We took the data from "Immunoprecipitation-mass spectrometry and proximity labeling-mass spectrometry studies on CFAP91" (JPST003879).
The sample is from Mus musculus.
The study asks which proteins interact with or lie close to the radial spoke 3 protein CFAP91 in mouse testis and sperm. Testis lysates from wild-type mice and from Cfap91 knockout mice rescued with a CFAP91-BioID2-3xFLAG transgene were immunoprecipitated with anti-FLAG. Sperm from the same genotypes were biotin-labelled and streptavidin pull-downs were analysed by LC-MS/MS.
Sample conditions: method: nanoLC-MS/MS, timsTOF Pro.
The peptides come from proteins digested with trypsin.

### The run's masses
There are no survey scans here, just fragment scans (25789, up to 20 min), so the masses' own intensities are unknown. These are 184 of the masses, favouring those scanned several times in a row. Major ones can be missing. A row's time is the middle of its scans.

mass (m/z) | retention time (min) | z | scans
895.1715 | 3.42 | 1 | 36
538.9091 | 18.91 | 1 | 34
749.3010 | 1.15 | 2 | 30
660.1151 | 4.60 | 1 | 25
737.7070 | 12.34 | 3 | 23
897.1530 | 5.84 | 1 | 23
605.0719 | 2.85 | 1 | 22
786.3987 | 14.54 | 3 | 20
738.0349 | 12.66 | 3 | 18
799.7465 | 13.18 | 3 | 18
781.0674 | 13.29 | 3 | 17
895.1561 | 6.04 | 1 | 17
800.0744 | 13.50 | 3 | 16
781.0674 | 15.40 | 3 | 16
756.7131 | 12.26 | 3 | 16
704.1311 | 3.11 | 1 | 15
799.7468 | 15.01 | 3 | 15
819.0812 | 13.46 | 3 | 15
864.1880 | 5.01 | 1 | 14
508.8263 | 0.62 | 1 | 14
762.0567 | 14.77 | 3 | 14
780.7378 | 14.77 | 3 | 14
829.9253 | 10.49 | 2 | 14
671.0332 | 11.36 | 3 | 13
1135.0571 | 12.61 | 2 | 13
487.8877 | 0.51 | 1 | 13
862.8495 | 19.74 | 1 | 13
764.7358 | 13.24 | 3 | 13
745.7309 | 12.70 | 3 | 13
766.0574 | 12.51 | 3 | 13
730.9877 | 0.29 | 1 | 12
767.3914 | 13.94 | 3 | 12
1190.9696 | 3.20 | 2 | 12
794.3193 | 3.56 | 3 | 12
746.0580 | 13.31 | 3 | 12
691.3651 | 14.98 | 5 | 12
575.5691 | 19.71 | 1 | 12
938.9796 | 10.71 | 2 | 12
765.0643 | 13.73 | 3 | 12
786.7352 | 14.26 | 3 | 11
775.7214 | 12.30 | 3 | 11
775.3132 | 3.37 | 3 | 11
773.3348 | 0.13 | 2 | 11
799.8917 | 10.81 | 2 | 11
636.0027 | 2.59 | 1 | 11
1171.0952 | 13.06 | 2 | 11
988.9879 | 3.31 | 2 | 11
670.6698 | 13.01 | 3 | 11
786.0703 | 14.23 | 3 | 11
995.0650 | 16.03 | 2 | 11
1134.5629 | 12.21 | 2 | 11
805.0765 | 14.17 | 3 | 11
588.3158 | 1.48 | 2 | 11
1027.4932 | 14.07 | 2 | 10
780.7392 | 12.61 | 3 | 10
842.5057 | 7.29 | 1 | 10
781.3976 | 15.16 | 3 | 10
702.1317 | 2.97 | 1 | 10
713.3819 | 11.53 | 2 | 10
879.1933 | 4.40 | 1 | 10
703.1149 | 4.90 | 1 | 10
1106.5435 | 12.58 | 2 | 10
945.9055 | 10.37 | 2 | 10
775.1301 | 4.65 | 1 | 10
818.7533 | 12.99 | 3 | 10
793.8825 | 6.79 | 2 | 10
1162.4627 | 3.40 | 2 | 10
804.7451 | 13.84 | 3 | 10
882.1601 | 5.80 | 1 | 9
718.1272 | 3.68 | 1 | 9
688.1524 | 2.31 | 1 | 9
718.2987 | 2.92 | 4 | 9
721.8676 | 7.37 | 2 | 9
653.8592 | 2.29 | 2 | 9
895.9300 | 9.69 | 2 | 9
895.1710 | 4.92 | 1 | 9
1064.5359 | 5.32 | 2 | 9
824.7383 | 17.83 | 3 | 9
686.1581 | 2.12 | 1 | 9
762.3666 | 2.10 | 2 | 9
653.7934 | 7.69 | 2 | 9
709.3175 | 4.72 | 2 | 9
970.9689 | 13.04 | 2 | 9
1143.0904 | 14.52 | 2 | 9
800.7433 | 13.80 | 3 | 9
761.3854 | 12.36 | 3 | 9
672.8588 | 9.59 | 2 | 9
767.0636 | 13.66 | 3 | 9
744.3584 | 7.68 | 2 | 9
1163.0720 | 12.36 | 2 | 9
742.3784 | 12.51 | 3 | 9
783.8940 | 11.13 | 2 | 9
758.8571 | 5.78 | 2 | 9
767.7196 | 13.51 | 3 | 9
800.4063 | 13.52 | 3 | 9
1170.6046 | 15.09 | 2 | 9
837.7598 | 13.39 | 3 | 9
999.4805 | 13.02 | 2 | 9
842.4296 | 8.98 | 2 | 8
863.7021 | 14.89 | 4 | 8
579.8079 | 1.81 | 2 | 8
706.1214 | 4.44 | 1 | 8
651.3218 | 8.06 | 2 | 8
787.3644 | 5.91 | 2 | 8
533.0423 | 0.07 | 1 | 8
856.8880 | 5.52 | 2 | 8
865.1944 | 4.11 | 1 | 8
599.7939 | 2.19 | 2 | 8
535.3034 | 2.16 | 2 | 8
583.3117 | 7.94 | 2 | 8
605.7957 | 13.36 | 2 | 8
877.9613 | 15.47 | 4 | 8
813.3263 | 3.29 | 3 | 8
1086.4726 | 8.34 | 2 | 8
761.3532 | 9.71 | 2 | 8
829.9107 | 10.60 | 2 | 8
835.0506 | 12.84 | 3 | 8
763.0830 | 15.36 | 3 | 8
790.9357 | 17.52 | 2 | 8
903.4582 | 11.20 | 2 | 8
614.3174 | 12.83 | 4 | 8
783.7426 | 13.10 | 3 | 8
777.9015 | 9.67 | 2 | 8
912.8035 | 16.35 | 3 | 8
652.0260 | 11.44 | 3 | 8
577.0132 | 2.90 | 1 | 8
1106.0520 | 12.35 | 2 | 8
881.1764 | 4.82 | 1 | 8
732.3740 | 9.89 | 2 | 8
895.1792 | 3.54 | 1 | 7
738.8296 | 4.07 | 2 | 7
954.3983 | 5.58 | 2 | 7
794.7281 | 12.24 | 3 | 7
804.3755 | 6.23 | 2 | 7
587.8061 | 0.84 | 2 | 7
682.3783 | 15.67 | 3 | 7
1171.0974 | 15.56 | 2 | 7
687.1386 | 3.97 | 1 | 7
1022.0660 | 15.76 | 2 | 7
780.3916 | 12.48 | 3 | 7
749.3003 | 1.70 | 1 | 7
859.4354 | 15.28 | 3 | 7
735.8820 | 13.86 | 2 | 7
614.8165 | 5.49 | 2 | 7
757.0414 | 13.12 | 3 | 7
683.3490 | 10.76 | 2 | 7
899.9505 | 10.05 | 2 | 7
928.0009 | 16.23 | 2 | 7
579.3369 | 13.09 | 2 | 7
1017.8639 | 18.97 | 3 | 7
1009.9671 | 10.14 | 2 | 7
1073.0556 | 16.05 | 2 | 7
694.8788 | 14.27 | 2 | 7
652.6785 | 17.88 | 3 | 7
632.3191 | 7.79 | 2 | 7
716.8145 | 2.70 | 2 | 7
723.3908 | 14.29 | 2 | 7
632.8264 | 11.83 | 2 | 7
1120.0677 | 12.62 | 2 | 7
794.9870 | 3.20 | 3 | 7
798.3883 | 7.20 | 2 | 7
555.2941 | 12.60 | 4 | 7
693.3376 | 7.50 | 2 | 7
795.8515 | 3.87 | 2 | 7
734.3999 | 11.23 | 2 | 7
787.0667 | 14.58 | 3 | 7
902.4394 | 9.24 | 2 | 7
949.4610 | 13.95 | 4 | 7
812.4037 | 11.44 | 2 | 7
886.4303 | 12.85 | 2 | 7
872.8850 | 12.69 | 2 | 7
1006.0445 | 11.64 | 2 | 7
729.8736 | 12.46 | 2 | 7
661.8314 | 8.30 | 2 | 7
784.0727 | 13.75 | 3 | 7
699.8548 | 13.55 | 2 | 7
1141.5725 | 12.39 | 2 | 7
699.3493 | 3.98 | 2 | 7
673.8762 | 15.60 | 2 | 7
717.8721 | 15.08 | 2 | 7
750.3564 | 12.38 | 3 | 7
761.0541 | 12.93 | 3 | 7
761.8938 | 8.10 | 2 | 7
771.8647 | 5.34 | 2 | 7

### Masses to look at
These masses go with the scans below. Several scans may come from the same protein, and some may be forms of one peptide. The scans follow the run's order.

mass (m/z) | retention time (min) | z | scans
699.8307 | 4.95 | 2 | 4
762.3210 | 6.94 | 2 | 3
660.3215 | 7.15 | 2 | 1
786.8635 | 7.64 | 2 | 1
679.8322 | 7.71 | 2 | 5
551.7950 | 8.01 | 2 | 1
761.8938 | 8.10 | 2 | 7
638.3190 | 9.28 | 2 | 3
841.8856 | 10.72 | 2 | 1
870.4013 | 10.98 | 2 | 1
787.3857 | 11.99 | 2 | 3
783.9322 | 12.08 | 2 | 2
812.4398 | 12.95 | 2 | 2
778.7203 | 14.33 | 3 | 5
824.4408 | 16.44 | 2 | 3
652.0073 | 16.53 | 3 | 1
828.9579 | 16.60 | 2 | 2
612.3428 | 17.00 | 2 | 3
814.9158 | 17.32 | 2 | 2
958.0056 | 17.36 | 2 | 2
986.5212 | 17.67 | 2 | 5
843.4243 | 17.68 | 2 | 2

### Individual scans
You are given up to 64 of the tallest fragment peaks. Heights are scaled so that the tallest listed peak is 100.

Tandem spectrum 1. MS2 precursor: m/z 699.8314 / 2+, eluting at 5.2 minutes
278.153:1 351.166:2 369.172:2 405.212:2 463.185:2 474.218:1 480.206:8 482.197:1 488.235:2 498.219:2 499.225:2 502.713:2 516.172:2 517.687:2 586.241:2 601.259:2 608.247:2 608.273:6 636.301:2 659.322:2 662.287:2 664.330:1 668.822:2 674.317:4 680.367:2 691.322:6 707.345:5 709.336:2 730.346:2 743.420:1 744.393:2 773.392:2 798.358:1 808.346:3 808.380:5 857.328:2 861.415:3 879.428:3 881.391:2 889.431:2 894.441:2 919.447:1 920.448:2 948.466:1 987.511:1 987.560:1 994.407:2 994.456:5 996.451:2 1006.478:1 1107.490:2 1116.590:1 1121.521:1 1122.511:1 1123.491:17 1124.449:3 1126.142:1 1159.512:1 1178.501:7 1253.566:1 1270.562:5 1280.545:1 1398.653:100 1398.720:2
Potential peptides:
1) KFEDATVQSDMK (high, 99%)
Annotation: {"y2": 278.153, "b3": 405.212, "y4-NH3": 463.185, "y4": 480.206, "y5": 608.273, "b6-H2O": 674.317, "parent-NH3++": 691.322, "y6": 707.345, "b7-H2O": 773.392, "y7": 808.380, "y8-H2O": 861.415, "y8": 879.428, "b8": 919.447, "y9": 994.456, "b9": 1006.478, "b10": 1121.521, "y10": 1123.491, "y11": 1270.562, "parent": 1398.653}

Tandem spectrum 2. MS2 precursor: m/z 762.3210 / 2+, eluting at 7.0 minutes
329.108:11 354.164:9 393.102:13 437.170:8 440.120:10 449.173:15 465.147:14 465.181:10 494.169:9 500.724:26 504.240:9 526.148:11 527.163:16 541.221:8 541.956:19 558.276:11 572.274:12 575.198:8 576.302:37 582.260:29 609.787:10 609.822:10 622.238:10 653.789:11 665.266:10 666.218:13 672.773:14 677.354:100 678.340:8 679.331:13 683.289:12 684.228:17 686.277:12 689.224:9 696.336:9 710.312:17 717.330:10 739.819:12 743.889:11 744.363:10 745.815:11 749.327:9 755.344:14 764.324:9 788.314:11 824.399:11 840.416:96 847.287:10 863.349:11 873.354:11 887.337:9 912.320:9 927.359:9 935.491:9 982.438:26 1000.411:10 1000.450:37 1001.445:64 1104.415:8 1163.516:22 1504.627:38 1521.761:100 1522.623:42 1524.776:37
Potential peptides:
1) SASDYC[+57.0215]YTSLNSR (high, 99%)
Annotation: {"y8++": 500.724, "y5": 576.302, "y9++": 582.260, "b6-H2O": 666.218, "y6": 677.354, "y11++": 683.289, "b6": 684.228, "y7": 840.416, "b7": 847.287, "y8-H2O": 982.438, "y8": 1000.450, "y9": 1163.516}

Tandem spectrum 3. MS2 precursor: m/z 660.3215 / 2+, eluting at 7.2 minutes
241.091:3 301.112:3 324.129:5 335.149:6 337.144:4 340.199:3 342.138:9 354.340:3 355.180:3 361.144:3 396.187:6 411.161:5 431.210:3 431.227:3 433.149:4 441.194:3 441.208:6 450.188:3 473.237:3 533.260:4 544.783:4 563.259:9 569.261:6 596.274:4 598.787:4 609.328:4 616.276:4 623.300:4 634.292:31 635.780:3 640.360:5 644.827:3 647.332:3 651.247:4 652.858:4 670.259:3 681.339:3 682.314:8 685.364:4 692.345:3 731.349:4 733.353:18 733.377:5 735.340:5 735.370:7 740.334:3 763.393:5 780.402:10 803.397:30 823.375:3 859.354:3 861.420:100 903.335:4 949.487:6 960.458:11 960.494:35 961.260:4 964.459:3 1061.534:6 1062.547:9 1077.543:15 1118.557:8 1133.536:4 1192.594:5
Potential peptides:
1) NSGTVGAVALDC[+57.0215]R (high, 99%)
Annotation: {"b3-H2O": 241.091, "y2": 335.149, "b4-H2O": 342.138, "y8++": 431.210, "y3-NH3": 433.149, "b5-H2O": 441.208, "y4": 563.259, "b7-H2O": 569.261, "y5-H2O": 616.276, "y5": 634.292, "y6": 733.377, "y8": 861.420, "y9": 960.494, "y10": 1061.534, "y11": 1118.557}

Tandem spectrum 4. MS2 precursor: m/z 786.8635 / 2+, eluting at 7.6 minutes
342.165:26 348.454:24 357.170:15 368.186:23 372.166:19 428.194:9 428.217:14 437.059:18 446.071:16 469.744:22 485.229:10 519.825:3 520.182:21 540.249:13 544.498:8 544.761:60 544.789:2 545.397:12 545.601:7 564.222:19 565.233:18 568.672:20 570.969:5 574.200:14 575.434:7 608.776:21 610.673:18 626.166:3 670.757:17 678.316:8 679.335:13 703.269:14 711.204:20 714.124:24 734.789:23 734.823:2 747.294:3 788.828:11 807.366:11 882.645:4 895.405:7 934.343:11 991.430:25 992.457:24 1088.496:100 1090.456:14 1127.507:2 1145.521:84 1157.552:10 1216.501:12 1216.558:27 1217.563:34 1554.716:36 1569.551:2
Potential peptides:
1) [+57.0215]-GEIAGPPDTPYEGGR (medium, 65%)
2) GE[+57.0215]IAGPPDTPYEGGR (very low, 5%)
3) something else (very low, 30%)
Annotation, assuming the first: {"b3": 357.170, "b4": 428.217, "b5": 485.229, "y10++": 544.761, "y12++": 608.776, "y6": 678.316, "b7": 679.335, "b9": 895.405, "y9": 991.430, "b10": 992.457, "y10": 1088.496, "y11-H2O": 1127.507, "y11": 1145.521, "y12": 1216.558, "y12 isotope": 1217.563}

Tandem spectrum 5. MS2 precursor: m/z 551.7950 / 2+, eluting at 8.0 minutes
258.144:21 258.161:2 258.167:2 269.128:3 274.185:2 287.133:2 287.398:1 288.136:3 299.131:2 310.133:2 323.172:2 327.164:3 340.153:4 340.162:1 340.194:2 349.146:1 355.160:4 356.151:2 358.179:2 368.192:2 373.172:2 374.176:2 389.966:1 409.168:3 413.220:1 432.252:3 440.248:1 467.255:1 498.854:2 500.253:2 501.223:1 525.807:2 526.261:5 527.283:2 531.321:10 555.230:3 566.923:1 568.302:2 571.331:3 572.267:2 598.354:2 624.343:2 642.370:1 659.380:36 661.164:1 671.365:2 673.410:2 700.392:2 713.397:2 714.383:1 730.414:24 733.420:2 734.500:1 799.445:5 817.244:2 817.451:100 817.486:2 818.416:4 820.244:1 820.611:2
Potential peptides:
1) [+57.0215]-DLSAGAVSAVR (medium, 65%)
2) D[+57.0215]LSAGAVSAVR (very low, 10%)
3) something else (very low, 25%)
Annotation, assuming the first: {"a2": 258.144, "y2": 274.185, "internal SAGA": 287.133, "b3-H2O": 355.160, "b3": 373.172, "y4": 432.252, "b5": 501.223, "y5": 531.321, "b6": 572.267, "y7": 659.380, "y8-NH3": 713.397, "y8": 730.414, "y9-H2O": 799.445, "y9": 817.451}

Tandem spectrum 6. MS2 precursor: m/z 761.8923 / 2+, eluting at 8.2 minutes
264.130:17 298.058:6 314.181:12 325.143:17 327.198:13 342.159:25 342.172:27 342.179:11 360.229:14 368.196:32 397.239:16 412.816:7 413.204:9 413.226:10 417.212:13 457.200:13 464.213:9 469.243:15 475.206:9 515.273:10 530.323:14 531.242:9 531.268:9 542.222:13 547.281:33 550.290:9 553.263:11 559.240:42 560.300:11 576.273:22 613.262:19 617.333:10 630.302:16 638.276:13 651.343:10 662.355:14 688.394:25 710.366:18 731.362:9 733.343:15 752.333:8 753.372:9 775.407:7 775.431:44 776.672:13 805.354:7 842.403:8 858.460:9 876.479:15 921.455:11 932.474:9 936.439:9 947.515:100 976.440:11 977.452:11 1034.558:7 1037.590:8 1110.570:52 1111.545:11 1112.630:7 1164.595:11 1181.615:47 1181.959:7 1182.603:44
Potential peptides:
1) [+57.0215]-GNLAYATSTGGIVNK (low, 55%)
2) something else (low, 45%)
Annotation: {"a3": 314.181, "b3": 342.179, "y3": 360.229, "y5": 530.323, "y11-NH3++": 547.281, "b5": 576.273, "y7": 688.394, "parent-NH3++": 753.372, "y8": 775.431, "y9-H2O": 858.460, "y9": 876.479, "b9": 936.439, "y10": 947.515, "b10-NH3": 976.440, "y11": 1110.570, "y12-NH3": 1164.595, "y12": 1181.615}

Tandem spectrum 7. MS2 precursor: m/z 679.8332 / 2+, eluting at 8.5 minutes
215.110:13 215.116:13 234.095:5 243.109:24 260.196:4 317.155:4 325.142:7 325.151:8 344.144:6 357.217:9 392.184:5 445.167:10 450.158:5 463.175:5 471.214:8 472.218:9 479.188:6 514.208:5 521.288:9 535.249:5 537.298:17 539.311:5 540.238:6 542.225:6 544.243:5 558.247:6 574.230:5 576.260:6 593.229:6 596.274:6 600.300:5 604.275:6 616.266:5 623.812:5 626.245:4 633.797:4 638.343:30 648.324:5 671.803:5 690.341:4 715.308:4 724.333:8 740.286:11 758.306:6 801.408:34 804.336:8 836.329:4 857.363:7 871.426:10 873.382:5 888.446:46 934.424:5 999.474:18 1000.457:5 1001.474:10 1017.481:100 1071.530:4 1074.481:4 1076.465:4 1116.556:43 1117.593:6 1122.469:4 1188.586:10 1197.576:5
Potential peptides:
1) [+57.0215]-NAVESYTYNIK (medium, 75%)
2) something else (very low, 25%)
Annotation: {"a2": 215.116, "b2": 243.109, "y2": 260.196, "b3-NH3": 325.151, "y3-NH3": 357.217, "b4": 471.214, "y4": 537.298, "b5-H2O": 540.238, "b5": 558.247, "y5": 638.343, "y6": 801.408, "b7-H2O": 804.336, "y7-NH3": 871.426, "y7": 888.446, "y8-H2O": 999.474, "y8-NH3": 1000.457, "y8": 1017.481, "y9": 1116.556}

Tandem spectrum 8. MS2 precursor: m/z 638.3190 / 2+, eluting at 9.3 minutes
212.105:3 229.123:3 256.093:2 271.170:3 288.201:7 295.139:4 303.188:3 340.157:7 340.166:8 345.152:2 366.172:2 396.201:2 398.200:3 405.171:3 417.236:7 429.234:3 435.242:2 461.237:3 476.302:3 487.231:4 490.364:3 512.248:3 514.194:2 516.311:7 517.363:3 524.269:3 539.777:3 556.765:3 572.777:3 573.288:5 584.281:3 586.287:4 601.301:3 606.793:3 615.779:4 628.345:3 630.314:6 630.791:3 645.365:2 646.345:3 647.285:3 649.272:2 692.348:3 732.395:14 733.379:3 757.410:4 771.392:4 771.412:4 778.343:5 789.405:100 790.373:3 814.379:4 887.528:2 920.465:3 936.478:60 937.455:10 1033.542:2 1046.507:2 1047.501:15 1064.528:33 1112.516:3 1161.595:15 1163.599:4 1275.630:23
Potential peptides:
1) [+57.0215]-GPQFGSEVELR (fairly high, 85%)
2) something else (very low, 15%)
Annotation: {"b2": 212.105, "y2": 288.201, "b3": 340.166, "b4": 487.231, "y4": 516.311, "y9-NH3++": 524.269, "y10-NH3++": 572.777, "y5": 645.365, "y6": 732.395, "y7-H2O": 771.392, "y7": 789.405, "y8": 936.478, "y9-H2O": 1046.507, "y9-NH3": 1047.501, "y9": 1064.528, "y10": 1161.595, "parent": 1275.630}

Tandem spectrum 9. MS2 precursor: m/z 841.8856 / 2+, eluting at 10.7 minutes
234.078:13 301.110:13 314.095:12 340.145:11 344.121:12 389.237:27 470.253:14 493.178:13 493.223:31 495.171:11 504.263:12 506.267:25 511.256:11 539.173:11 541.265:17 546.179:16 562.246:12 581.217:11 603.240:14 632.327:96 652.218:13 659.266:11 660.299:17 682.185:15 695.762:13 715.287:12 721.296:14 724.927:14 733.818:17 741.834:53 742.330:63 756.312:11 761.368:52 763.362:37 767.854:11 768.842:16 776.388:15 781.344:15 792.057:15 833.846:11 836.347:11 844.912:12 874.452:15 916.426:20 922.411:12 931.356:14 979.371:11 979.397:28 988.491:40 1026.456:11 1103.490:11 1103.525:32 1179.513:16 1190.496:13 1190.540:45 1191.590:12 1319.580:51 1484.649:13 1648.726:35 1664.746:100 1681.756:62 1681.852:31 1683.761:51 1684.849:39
Potential peptides:
1) SLYESDNLEQDLEK (high, 99%)
Annotation: {"y3": 389.237, "b4": 493.223, "internal YESD": 495.171, "y4": 504.263, "b5-H2O": 562.246, "y5": 632.327, "y11++": 660.299, "y12++": 741.834, "y12++ isotope": 742.330, "y6": 761.368, "y7": 874.452, "b8": 922.411, "y8": 988.491, "y9": 1103.525, "b10": 1179.513, "y10": 1190.540, "y11": 1319.580}

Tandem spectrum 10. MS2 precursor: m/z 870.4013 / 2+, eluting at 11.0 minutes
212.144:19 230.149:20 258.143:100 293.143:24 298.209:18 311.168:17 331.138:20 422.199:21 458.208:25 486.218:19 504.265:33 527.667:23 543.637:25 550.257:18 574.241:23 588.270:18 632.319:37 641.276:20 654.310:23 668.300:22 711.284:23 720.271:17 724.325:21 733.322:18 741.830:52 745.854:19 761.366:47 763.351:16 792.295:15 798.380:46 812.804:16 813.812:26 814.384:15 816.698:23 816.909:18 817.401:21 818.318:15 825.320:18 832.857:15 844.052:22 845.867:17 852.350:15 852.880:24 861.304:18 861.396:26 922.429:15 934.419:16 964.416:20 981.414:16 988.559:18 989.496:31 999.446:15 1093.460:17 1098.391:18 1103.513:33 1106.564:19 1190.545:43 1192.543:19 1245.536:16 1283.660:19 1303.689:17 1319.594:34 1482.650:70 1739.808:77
Potential peptides:
1) [+57.0215]-SLYESDNLEQDLEK (low, 45%)
2) something else (low, 55%)
Annotation: {"a2": 230.149, "b2": 258.143, "internal LEQD": 486.218, "y4": 504.265, "b4": 550.257, "y5": 632.319, "y12-NH3++": 733.322, "y12++": 741.830, "y6": 761.366, "y13++": 798.380, "parent-H2O++": 861.396, "y9": 1103.513, "y10": 1190.545, "y11": 1319.594, "y12": 1482.650}

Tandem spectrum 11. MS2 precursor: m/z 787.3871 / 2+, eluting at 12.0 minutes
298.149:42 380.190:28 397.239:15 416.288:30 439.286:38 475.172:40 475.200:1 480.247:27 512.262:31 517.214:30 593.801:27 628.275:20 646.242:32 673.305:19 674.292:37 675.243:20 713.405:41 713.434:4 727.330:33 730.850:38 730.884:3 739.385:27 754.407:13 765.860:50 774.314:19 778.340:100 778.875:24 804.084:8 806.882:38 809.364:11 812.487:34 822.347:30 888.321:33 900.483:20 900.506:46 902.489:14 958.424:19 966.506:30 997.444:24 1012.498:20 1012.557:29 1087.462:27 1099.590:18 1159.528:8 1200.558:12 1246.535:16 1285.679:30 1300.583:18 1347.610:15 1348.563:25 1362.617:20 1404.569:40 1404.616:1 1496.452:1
Potential peptides:
1) C[+57.0215]QWSEADAPLAVVK (fairly high, 90%)
Annotation: {"y4": 416.288, "b3": 475.172, "parent-NH3++": 778.875, "y8": 812.487, "y10": 1012.557, "y11": 1099.590, "y12": 1285.679}

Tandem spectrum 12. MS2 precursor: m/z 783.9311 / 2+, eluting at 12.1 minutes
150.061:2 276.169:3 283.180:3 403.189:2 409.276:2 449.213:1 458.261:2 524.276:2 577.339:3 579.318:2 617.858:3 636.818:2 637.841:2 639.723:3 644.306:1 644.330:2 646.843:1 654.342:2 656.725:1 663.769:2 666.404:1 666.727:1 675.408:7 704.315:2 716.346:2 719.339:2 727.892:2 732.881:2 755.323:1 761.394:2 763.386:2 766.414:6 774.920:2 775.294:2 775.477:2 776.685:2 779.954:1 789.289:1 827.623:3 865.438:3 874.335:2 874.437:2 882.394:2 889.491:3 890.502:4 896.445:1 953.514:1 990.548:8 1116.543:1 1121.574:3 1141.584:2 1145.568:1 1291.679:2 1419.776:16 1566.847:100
Potential peptides:
1) FKGPFTDVVTTNLK (fairly high, 90%)
Annotation: {"b2": 276.169, "y4-NH3": 458.261, "y12-NH3++": 637.841, "b12++": 654.342, "y6": 675.408, "parent-H2O++": 774.920, "b8-H2O": 874.437, "y8": 889.491, "y9": 990.548, "y12": 1291.679, "y13": 1419.776, "parent": 1566.847}

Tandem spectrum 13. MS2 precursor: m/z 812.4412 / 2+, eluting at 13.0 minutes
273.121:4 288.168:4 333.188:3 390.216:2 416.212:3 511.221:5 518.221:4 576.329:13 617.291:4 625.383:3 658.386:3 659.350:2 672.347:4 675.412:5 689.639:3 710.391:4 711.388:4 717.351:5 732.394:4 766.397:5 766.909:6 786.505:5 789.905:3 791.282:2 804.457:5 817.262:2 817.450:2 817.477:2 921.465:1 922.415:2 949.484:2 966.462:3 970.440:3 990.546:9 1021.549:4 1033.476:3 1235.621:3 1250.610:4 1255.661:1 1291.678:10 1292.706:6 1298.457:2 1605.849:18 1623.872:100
Potential peptides:
1) [+57.0215]-FKGPFTDVVTTNLK (low, 40%)
2) something else (low, 60%)
Annotation: {"b2": 333.188, "b3": 390.216, "y5": 576.329, "y6-NH3": 658.386, "y6": 675.412, "y13++": 710.391, "b8": 949.484, "y9": 990.546, "y12": 1291.678, "parent": 1623.872}

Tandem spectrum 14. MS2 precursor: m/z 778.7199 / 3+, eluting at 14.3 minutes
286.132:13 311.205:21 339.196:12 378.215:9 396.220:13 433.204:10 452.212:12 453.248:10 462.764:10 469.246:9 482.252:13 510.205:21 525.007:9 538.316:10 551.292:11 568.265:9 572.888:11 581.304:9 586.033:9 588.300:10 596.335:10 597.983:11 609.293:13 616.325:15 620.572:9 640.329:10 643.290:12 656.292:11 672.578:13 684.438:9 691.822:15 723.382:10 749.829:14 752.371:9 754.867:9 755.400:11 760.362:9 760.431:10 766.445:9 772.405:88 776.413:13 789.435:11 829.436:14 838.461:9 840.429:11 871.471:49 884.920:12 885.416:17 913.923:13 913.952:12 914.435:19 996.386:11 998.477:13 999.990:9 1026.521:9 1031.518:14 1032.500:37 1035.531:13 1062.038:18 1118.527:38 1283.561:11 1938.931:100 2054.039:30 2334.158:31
Potential peptides:
1) [+57.0215]-GPAIGIDLGTTYSC[+57.0215]VGVFQHGK (low, 60%)
2) something else (low, 40%)
Annotation: {"b4-H2O": 378.215, "b4": 396.220, "b5": 453.248, "y4": 469.246, "y5": 616.325, "y12++": 691.822, "y7": 772.405, "y8": 871.471, "y16++": 884.920, "y16++ isotope": 885.416, "y19++": 1026.521, "y9": 1031.518, "b11-H2O": 1035.531, "y20++": 1062.038, "y10": 1118.527, "y18": 1938.931, "parent": 2334.158}

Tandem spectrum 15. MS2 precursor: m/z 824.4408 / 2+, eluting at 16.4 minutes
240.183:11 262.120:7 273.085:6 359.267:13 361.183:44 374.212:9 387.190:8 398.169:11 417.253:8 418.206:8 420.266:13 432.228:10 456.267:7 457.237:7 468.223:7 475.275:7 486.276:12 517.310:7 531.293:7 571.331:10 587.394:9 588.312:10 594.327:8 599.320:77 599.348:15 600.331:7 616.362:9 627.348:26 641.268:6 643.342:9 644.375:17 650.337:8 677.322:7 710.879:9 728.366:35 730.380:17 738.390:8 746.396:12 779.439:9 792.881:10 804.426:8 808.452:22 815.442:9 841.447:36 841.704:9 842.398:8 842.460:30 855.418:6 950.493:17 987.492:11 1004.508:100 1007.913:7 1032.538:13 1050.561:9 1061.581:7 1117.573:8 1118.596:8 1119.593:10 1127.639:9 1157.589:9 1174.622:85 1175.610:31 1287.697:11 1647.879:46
Potential peptides:
1) VNFLGLYLEPQQAR (high, 99%)
Annotation: {"b3": 361.183, "y3": 374.212, "b4-NH3": 457.237, "b5": 531.293, "y5": 599.320, "b6-NH3": 627.348, "b6": 644.375, "y6": 728.366, "parent-H2O++": 815.442, "y7": 841.447, "y8-NH3": 987.492, "y8": 1004.508, "b9-NH3": 1032.538, "y9": 1117.573, "y10-NH3": 1157.589, "y10": 1174.622, "y11": 1287.697, "parent": 1647.879}

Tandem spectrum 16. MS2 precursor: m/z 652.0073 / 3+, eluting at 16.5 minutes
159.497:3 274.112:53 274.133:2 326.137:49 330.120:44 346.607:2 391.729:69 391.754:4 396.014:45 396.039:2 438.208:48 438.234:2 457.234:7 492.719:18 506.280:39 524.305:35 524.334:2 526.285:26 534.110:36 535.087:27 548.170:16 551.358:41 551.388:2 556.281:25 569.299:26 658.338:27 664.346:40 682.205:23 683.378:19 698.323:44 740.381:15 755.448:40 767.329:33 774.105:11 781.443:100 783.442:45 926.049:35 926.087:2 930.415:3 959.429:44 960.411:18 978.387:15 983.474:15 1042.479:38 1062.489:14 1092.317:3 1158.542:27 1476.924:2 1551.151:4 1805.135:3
Potential peptides:
1) KPDDLLVLTDWWSHTK (fairly high, 90%)
Annotation: {"b5": 569.299, "y5": 658.338, "b7": 781.443, "y7": 959.429, "y8-H2O": 1042.479}

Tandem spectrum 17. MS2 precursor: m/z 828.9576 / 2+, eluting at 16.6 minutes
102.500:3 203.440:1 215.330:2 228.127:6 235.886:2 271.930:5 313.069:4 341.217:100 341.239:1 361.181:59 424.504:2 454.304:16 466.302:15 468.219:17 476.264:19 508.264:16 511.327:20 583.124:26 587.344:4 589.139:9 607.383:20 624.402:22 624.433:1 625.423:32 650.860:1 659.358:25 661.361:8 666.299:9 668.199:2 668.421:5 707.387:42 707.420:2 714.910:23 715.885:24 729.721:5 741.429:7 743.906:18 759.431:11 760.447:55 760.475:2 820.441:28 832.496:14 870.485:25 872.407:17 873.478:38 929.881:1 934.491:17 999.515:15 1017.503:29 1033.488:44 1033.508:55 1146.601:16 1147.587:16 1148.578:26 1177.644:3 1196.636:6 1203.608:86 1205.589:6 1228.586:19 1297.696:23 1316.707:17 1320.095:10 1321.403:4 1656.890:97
Potential peptides:
1) [+57.0215]-LGILGLC[+57.0215]NTLAIEGR (medium, 70%)
2) something else (very low, 30%)
Annotation: {"b3": 341.217, "y3": 361.181, "b4": 454.304, "b5": 511.327, "b6": 624.402, "y7-H2O": 741.429, "y14++": 743.906, "y7": 759.431, "parent-NH3++": 820.441, "y8": 873.478, "b9": 999.515, "y9": 1033.508, "y10": 1146.601, "y11": 1203.608, "y12": 1316.707}

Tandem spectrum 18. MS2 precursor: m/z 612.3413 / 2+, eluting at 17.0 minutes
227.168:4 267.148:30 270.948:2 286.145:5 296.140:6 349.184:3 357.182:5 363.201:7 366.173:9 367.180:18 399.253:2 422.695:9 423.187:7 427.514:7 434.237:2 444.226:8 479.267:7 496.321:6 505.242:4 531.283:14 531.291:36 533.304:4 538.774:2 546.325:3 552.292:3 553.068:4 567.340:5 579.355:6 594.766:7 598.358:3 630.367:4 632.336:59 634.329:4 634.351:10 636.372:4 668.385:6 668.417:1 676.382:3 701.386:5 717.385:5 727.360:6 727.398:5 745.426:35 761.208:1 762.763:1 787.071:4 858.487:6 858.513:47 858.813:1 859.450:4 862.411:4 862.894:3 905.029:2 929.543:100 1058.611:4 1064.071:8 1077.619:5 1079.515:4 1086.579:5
Potential peptides:
1) FFALLTPTWK (high, 99%)
Annotation: {"a2": 267.148, "y3": 434.237, "b4": 479.267, "y4": 531.291, "y5": 632.336, "y6": 745.426, "y7": 858.513, "y8": 929.543, "y9-H2O": 1058.611}

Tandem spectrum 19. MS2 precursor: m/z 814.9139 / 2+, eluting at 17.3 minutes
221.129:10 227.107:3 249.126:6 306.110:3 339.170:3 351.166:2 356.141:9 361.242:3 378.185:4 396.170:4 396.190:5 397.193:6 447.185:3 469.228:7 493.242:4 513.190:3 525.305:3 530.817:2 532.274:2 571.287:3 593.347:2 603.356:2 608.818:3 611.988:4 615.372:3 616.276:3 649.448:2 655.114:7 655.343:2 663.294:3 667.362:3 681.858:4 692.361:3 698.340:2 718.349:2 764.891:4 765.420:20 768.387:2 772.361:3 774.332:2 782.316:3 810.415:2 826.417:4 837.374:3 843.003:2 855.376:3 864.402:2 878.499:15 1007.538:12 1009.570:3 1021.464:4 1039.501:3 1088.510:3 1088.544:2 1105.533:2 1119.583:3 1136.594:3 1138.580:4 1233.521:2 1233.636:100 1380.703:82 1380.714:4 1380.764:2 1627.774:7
Potential peptides:
1) TFFPEEISSMVLTK (high, 99%)
Annotation: {"a2": 221.129, "b2": 249.126, "internal SSM": 306.110, "internal PEE": 356.141, "y3": 361.242, "b3-H2O": 378.185, "b3": 396.190, "internal PEEI": 469.228, "b4": 493.242, "y11-NH3++": 608.818, "y12-H2O++": 681.858, "y7": 765.420, "b7": 864.402, "y8": 878.499, "y9": 1007.538, "y10": 1136.594, "y11": 1233.636, "y12": 1380.703}

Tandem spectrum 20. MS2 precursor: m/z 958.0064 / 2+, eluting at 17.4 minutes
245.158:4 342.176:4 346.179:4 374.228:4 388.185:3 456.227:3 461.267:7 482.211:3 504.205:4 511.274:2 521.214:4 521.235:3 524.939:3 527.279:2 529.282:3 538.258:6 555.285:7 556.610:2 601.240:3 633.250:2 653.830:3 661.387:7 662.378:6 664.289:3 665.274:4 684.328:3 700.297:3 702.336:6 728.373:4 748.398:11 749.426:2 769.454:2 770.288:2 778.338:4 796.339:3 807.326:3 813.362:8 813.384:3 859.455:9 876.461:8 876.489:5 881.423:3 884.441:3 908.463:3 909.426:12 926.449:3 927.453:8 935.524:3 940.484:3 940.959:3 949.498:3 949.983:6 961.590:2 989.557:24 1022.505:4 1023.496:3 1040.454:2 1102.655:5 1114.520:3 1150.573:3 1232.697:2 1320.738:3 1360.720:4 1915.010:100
Potential peptides:
1) LNNNVEELLQSSLSLGGK (high, 99%)
Annotation: {"b3": 342.176, "b4": 456.227, "y5": 461.267, "b5-NH3": 538.258, "b5": 555.285, "y7": 661.387, "b6": 684.328, "b7-NH3": 796.339, "b7": 813.384, "y9-NH3": 859.455, "y9": 876.489, "b8-H2O": 908.463, "b8-NH3": 909.426, "b8": 926.449, "parent-NH3++": 949.498, "y10": 989.557, "b9-NH3": 1022.505, "y11": 1102.655, "b10-NH3": 1150.573, "y13": 1360.720, "parent": 1915.010}

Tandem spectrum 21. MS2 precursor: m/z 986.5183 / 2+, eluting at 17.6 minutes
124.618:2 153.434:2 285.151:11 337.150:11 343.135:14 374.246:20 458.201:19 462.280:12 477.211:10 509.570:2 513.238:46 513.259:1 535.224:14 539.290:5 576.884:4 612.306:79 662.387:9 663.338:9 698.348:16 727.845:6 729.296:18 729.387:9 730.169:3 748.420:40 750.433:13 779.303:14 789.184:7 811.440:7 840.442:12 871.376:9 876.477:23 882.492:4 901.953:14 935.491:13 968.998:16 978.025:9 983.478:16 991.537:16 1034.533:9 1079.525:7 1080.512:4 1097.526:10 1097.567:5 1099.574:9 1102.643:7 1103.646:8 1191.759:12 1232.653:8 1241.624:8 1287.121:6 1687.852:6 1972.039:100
Potential peptides:
1) [+57.0215]-LNNNVEELLQSSLSLGGK (low, 40%)
2) something else (low, 60%)
Annotation: {"b2": 285.151, "internal NNN": 343.135, "y4": 374.246, "b4": 513.238, "b5": 612.306, "y8": 748.420, "y9": 876.477, "parent-NH3++": 978.025, "b8": 983.478, "b9-NH3": 1079.525, "y11": 1102.643, "y11 isotope": 1103.646, "parent": 1972.039}

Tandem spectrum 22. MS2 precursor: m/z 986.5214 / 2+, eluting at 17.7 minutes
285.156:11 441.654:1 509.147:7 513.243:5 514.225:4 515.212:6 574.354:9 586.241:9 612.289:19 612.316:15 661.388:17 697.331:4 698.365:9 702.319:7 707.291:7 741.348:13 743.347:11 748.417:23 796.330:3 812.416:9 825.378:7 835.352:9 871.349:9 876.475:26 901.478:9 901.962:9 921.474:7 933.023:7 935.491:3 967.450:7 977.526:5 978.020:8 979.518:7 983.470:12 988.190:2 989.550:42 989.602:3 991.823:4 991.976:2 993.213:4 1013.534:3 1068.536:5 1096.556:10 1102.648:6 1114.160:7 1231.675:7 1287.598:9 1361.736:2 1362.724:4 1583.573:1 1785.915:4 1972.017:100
Against scan 20, this peptide measures about 57.03 Da heavier. Recurring here: scan 20's y7, y9, y10 and y11. Moved by the same mass: scan 20's b5 to 612.316, b6 to 741.348, b8 to 983.470.
Potential peptides:
1) [+57.0215]-LNNNVEELLQSSLSLGGK (fairly high, 90%)
Annotation: {"b2": 285.156, "b4": 513.243, "y6": 574.354, "b5": 612.316, "y7": 661.388, "b6": 741.348, "y8": 748.417, "y9": 876.475, "y17++": 901.478, "parent-H2O++": 977.526, "parent-NH3++": 978.020, "b8": 983.470, "y10": 989.550, "b9": 1096.556, "y11": 1102.648, "y12": 1231.675, "parent": 1972.017}

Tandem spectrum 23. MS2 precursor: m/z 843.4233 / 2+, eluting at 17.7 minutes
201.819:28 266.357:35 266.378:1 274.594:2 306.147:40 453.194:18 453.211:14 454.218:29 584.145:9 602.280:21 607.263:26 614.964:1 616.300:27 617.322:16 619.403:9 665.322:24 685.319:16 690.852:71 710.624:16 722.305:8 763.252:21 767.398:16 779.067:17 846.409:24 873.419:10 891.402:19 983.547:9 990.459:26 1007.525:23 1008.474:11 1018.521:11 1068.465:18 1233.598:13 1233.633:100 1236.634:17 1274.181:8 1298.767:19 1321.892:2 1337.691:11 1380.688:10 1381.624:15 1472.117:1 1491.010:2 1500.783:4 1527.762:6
Potential peptides:
1) [+57.0215]-TFFPEEISSMVLTK (very low, 35%)
2) something else (medium, 65%)
Annotation: {"b2": 306.147, "b3": 453.211, "y11++": 617.322, "y12++": 690.852, "b8-H2O": 990.459, "y9": 1007.525, "b8": 1008.474, "y11": 1233.633, "y12": 1380.688, "y13": 1527.762}

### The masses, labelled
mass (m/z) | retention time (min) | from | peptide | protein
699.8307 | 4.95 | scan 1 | KFEDATVQSDMK | Hspa2
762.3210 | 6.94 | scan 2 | SASDYC[+57.0215]YTSLNSR | Adam1b
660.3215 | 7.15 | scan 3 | NSGTVGAVALDC[+57.0215]R | Asrgl1
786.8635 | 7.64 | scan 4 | [+57.0215]-GEIAGPPDTPYEGGR (uncertain) | Ube2k, if the peptide is right
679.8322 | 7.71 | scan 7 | [+57.0215]-NAVESYTYNIK (uncertain) | Hspa2, if the peptide is right
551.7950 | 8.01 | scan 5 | [+57.0215]-DLSAGAVSAVR (uncertain) | Asrgl1, if the peptide is right
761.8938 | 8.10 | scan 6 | [+57.0215]-GNLAYATSTGGIVNK (uncertain) | Asrgl1, if the peptide is right
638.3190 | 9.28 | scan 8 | [+57.0215]-GPQFGSEVELR | Ace
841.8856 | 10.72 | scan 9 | SLYESDNLEQDLEK | Ace
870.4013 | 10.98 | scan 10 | [+57.0215]-SLYESDNLEQDLEK (only a guess) | Ace, if the peptide is right
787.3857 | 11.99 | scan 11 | C[+57.0215]QWSEADAPLAVVK | Safb (or a close relative)
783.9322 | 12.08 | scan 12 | FKGPFTDVVTTNLK | Vapa
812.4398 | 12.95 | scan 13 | [+57.0215]-FKGPFTDVVTTNLK (only a guess) | Vapa, if the peptide is right
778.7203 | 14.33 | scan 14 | [+57.0215]-GPAIGIDLGTTYSC[+57.0215]VGVFQHGK (uncertain) | Hspa2, if the peptide is right
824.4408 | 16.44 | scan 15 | VNFLGLYLEPQQAR | Ace
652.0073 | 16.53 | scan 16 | KPDDLLVLTDWWSHTK | Adam1b (or a close relative)
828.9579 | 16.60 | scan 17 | [+57.0215]-LGILGLC[+57.0215]NTLAIEGR (uncertain) | Hsd17b4, if the peptide is right
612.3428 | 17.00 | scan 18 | FFALLTPTWK | Acrbp
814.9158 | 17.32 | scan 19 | TFFPEEISSMVLTK | Hspa2
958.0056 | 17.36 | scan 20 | LNNNVEELLQSSLSLGGK | Acrbp
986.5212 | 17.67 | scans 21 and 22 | [+57.0215]-LNNNVEELLQSSLSLGGK | Acrbp
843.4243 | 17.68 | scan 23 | [+57.0215]-TFFPEEISSMVLTK (only a guess) | Hspa2, if the peptide is right

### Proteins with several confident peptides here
- Scans 1 and 19: 2 peptides of Heat shock-related 70 kDa protein 2 (Hspa2, P17156). These scans cover residues 78-89 and 114-127 of its 633 residues. Scans 7, 14 and 23 may belong here too.
- Scans 2 and 16: 2 peptides of Disintegrin and metalloproteinase domain-containing protein 1b (Adam1b, Q8R534). These scans cover residues 188-203 and 522-534 of its 806 residues. 1 of the peptides could also come from a close relative.
- Scans 8, 9 and 15: 3 peptides of Angiotensin-converting enzyme (Ace, P09470). These scans cover residues 832-845, 1248-1261 and 1300-1310 of its 1312 residues. Scan 10 may belong here too.
- Scans 18, 20 and 22: 2 peptides of Acrosin-binding protein (Acrbp, Q3V140). These scans cover residues 45-54 and 171-188 of its 540 residues. Scan 21 may belong here too.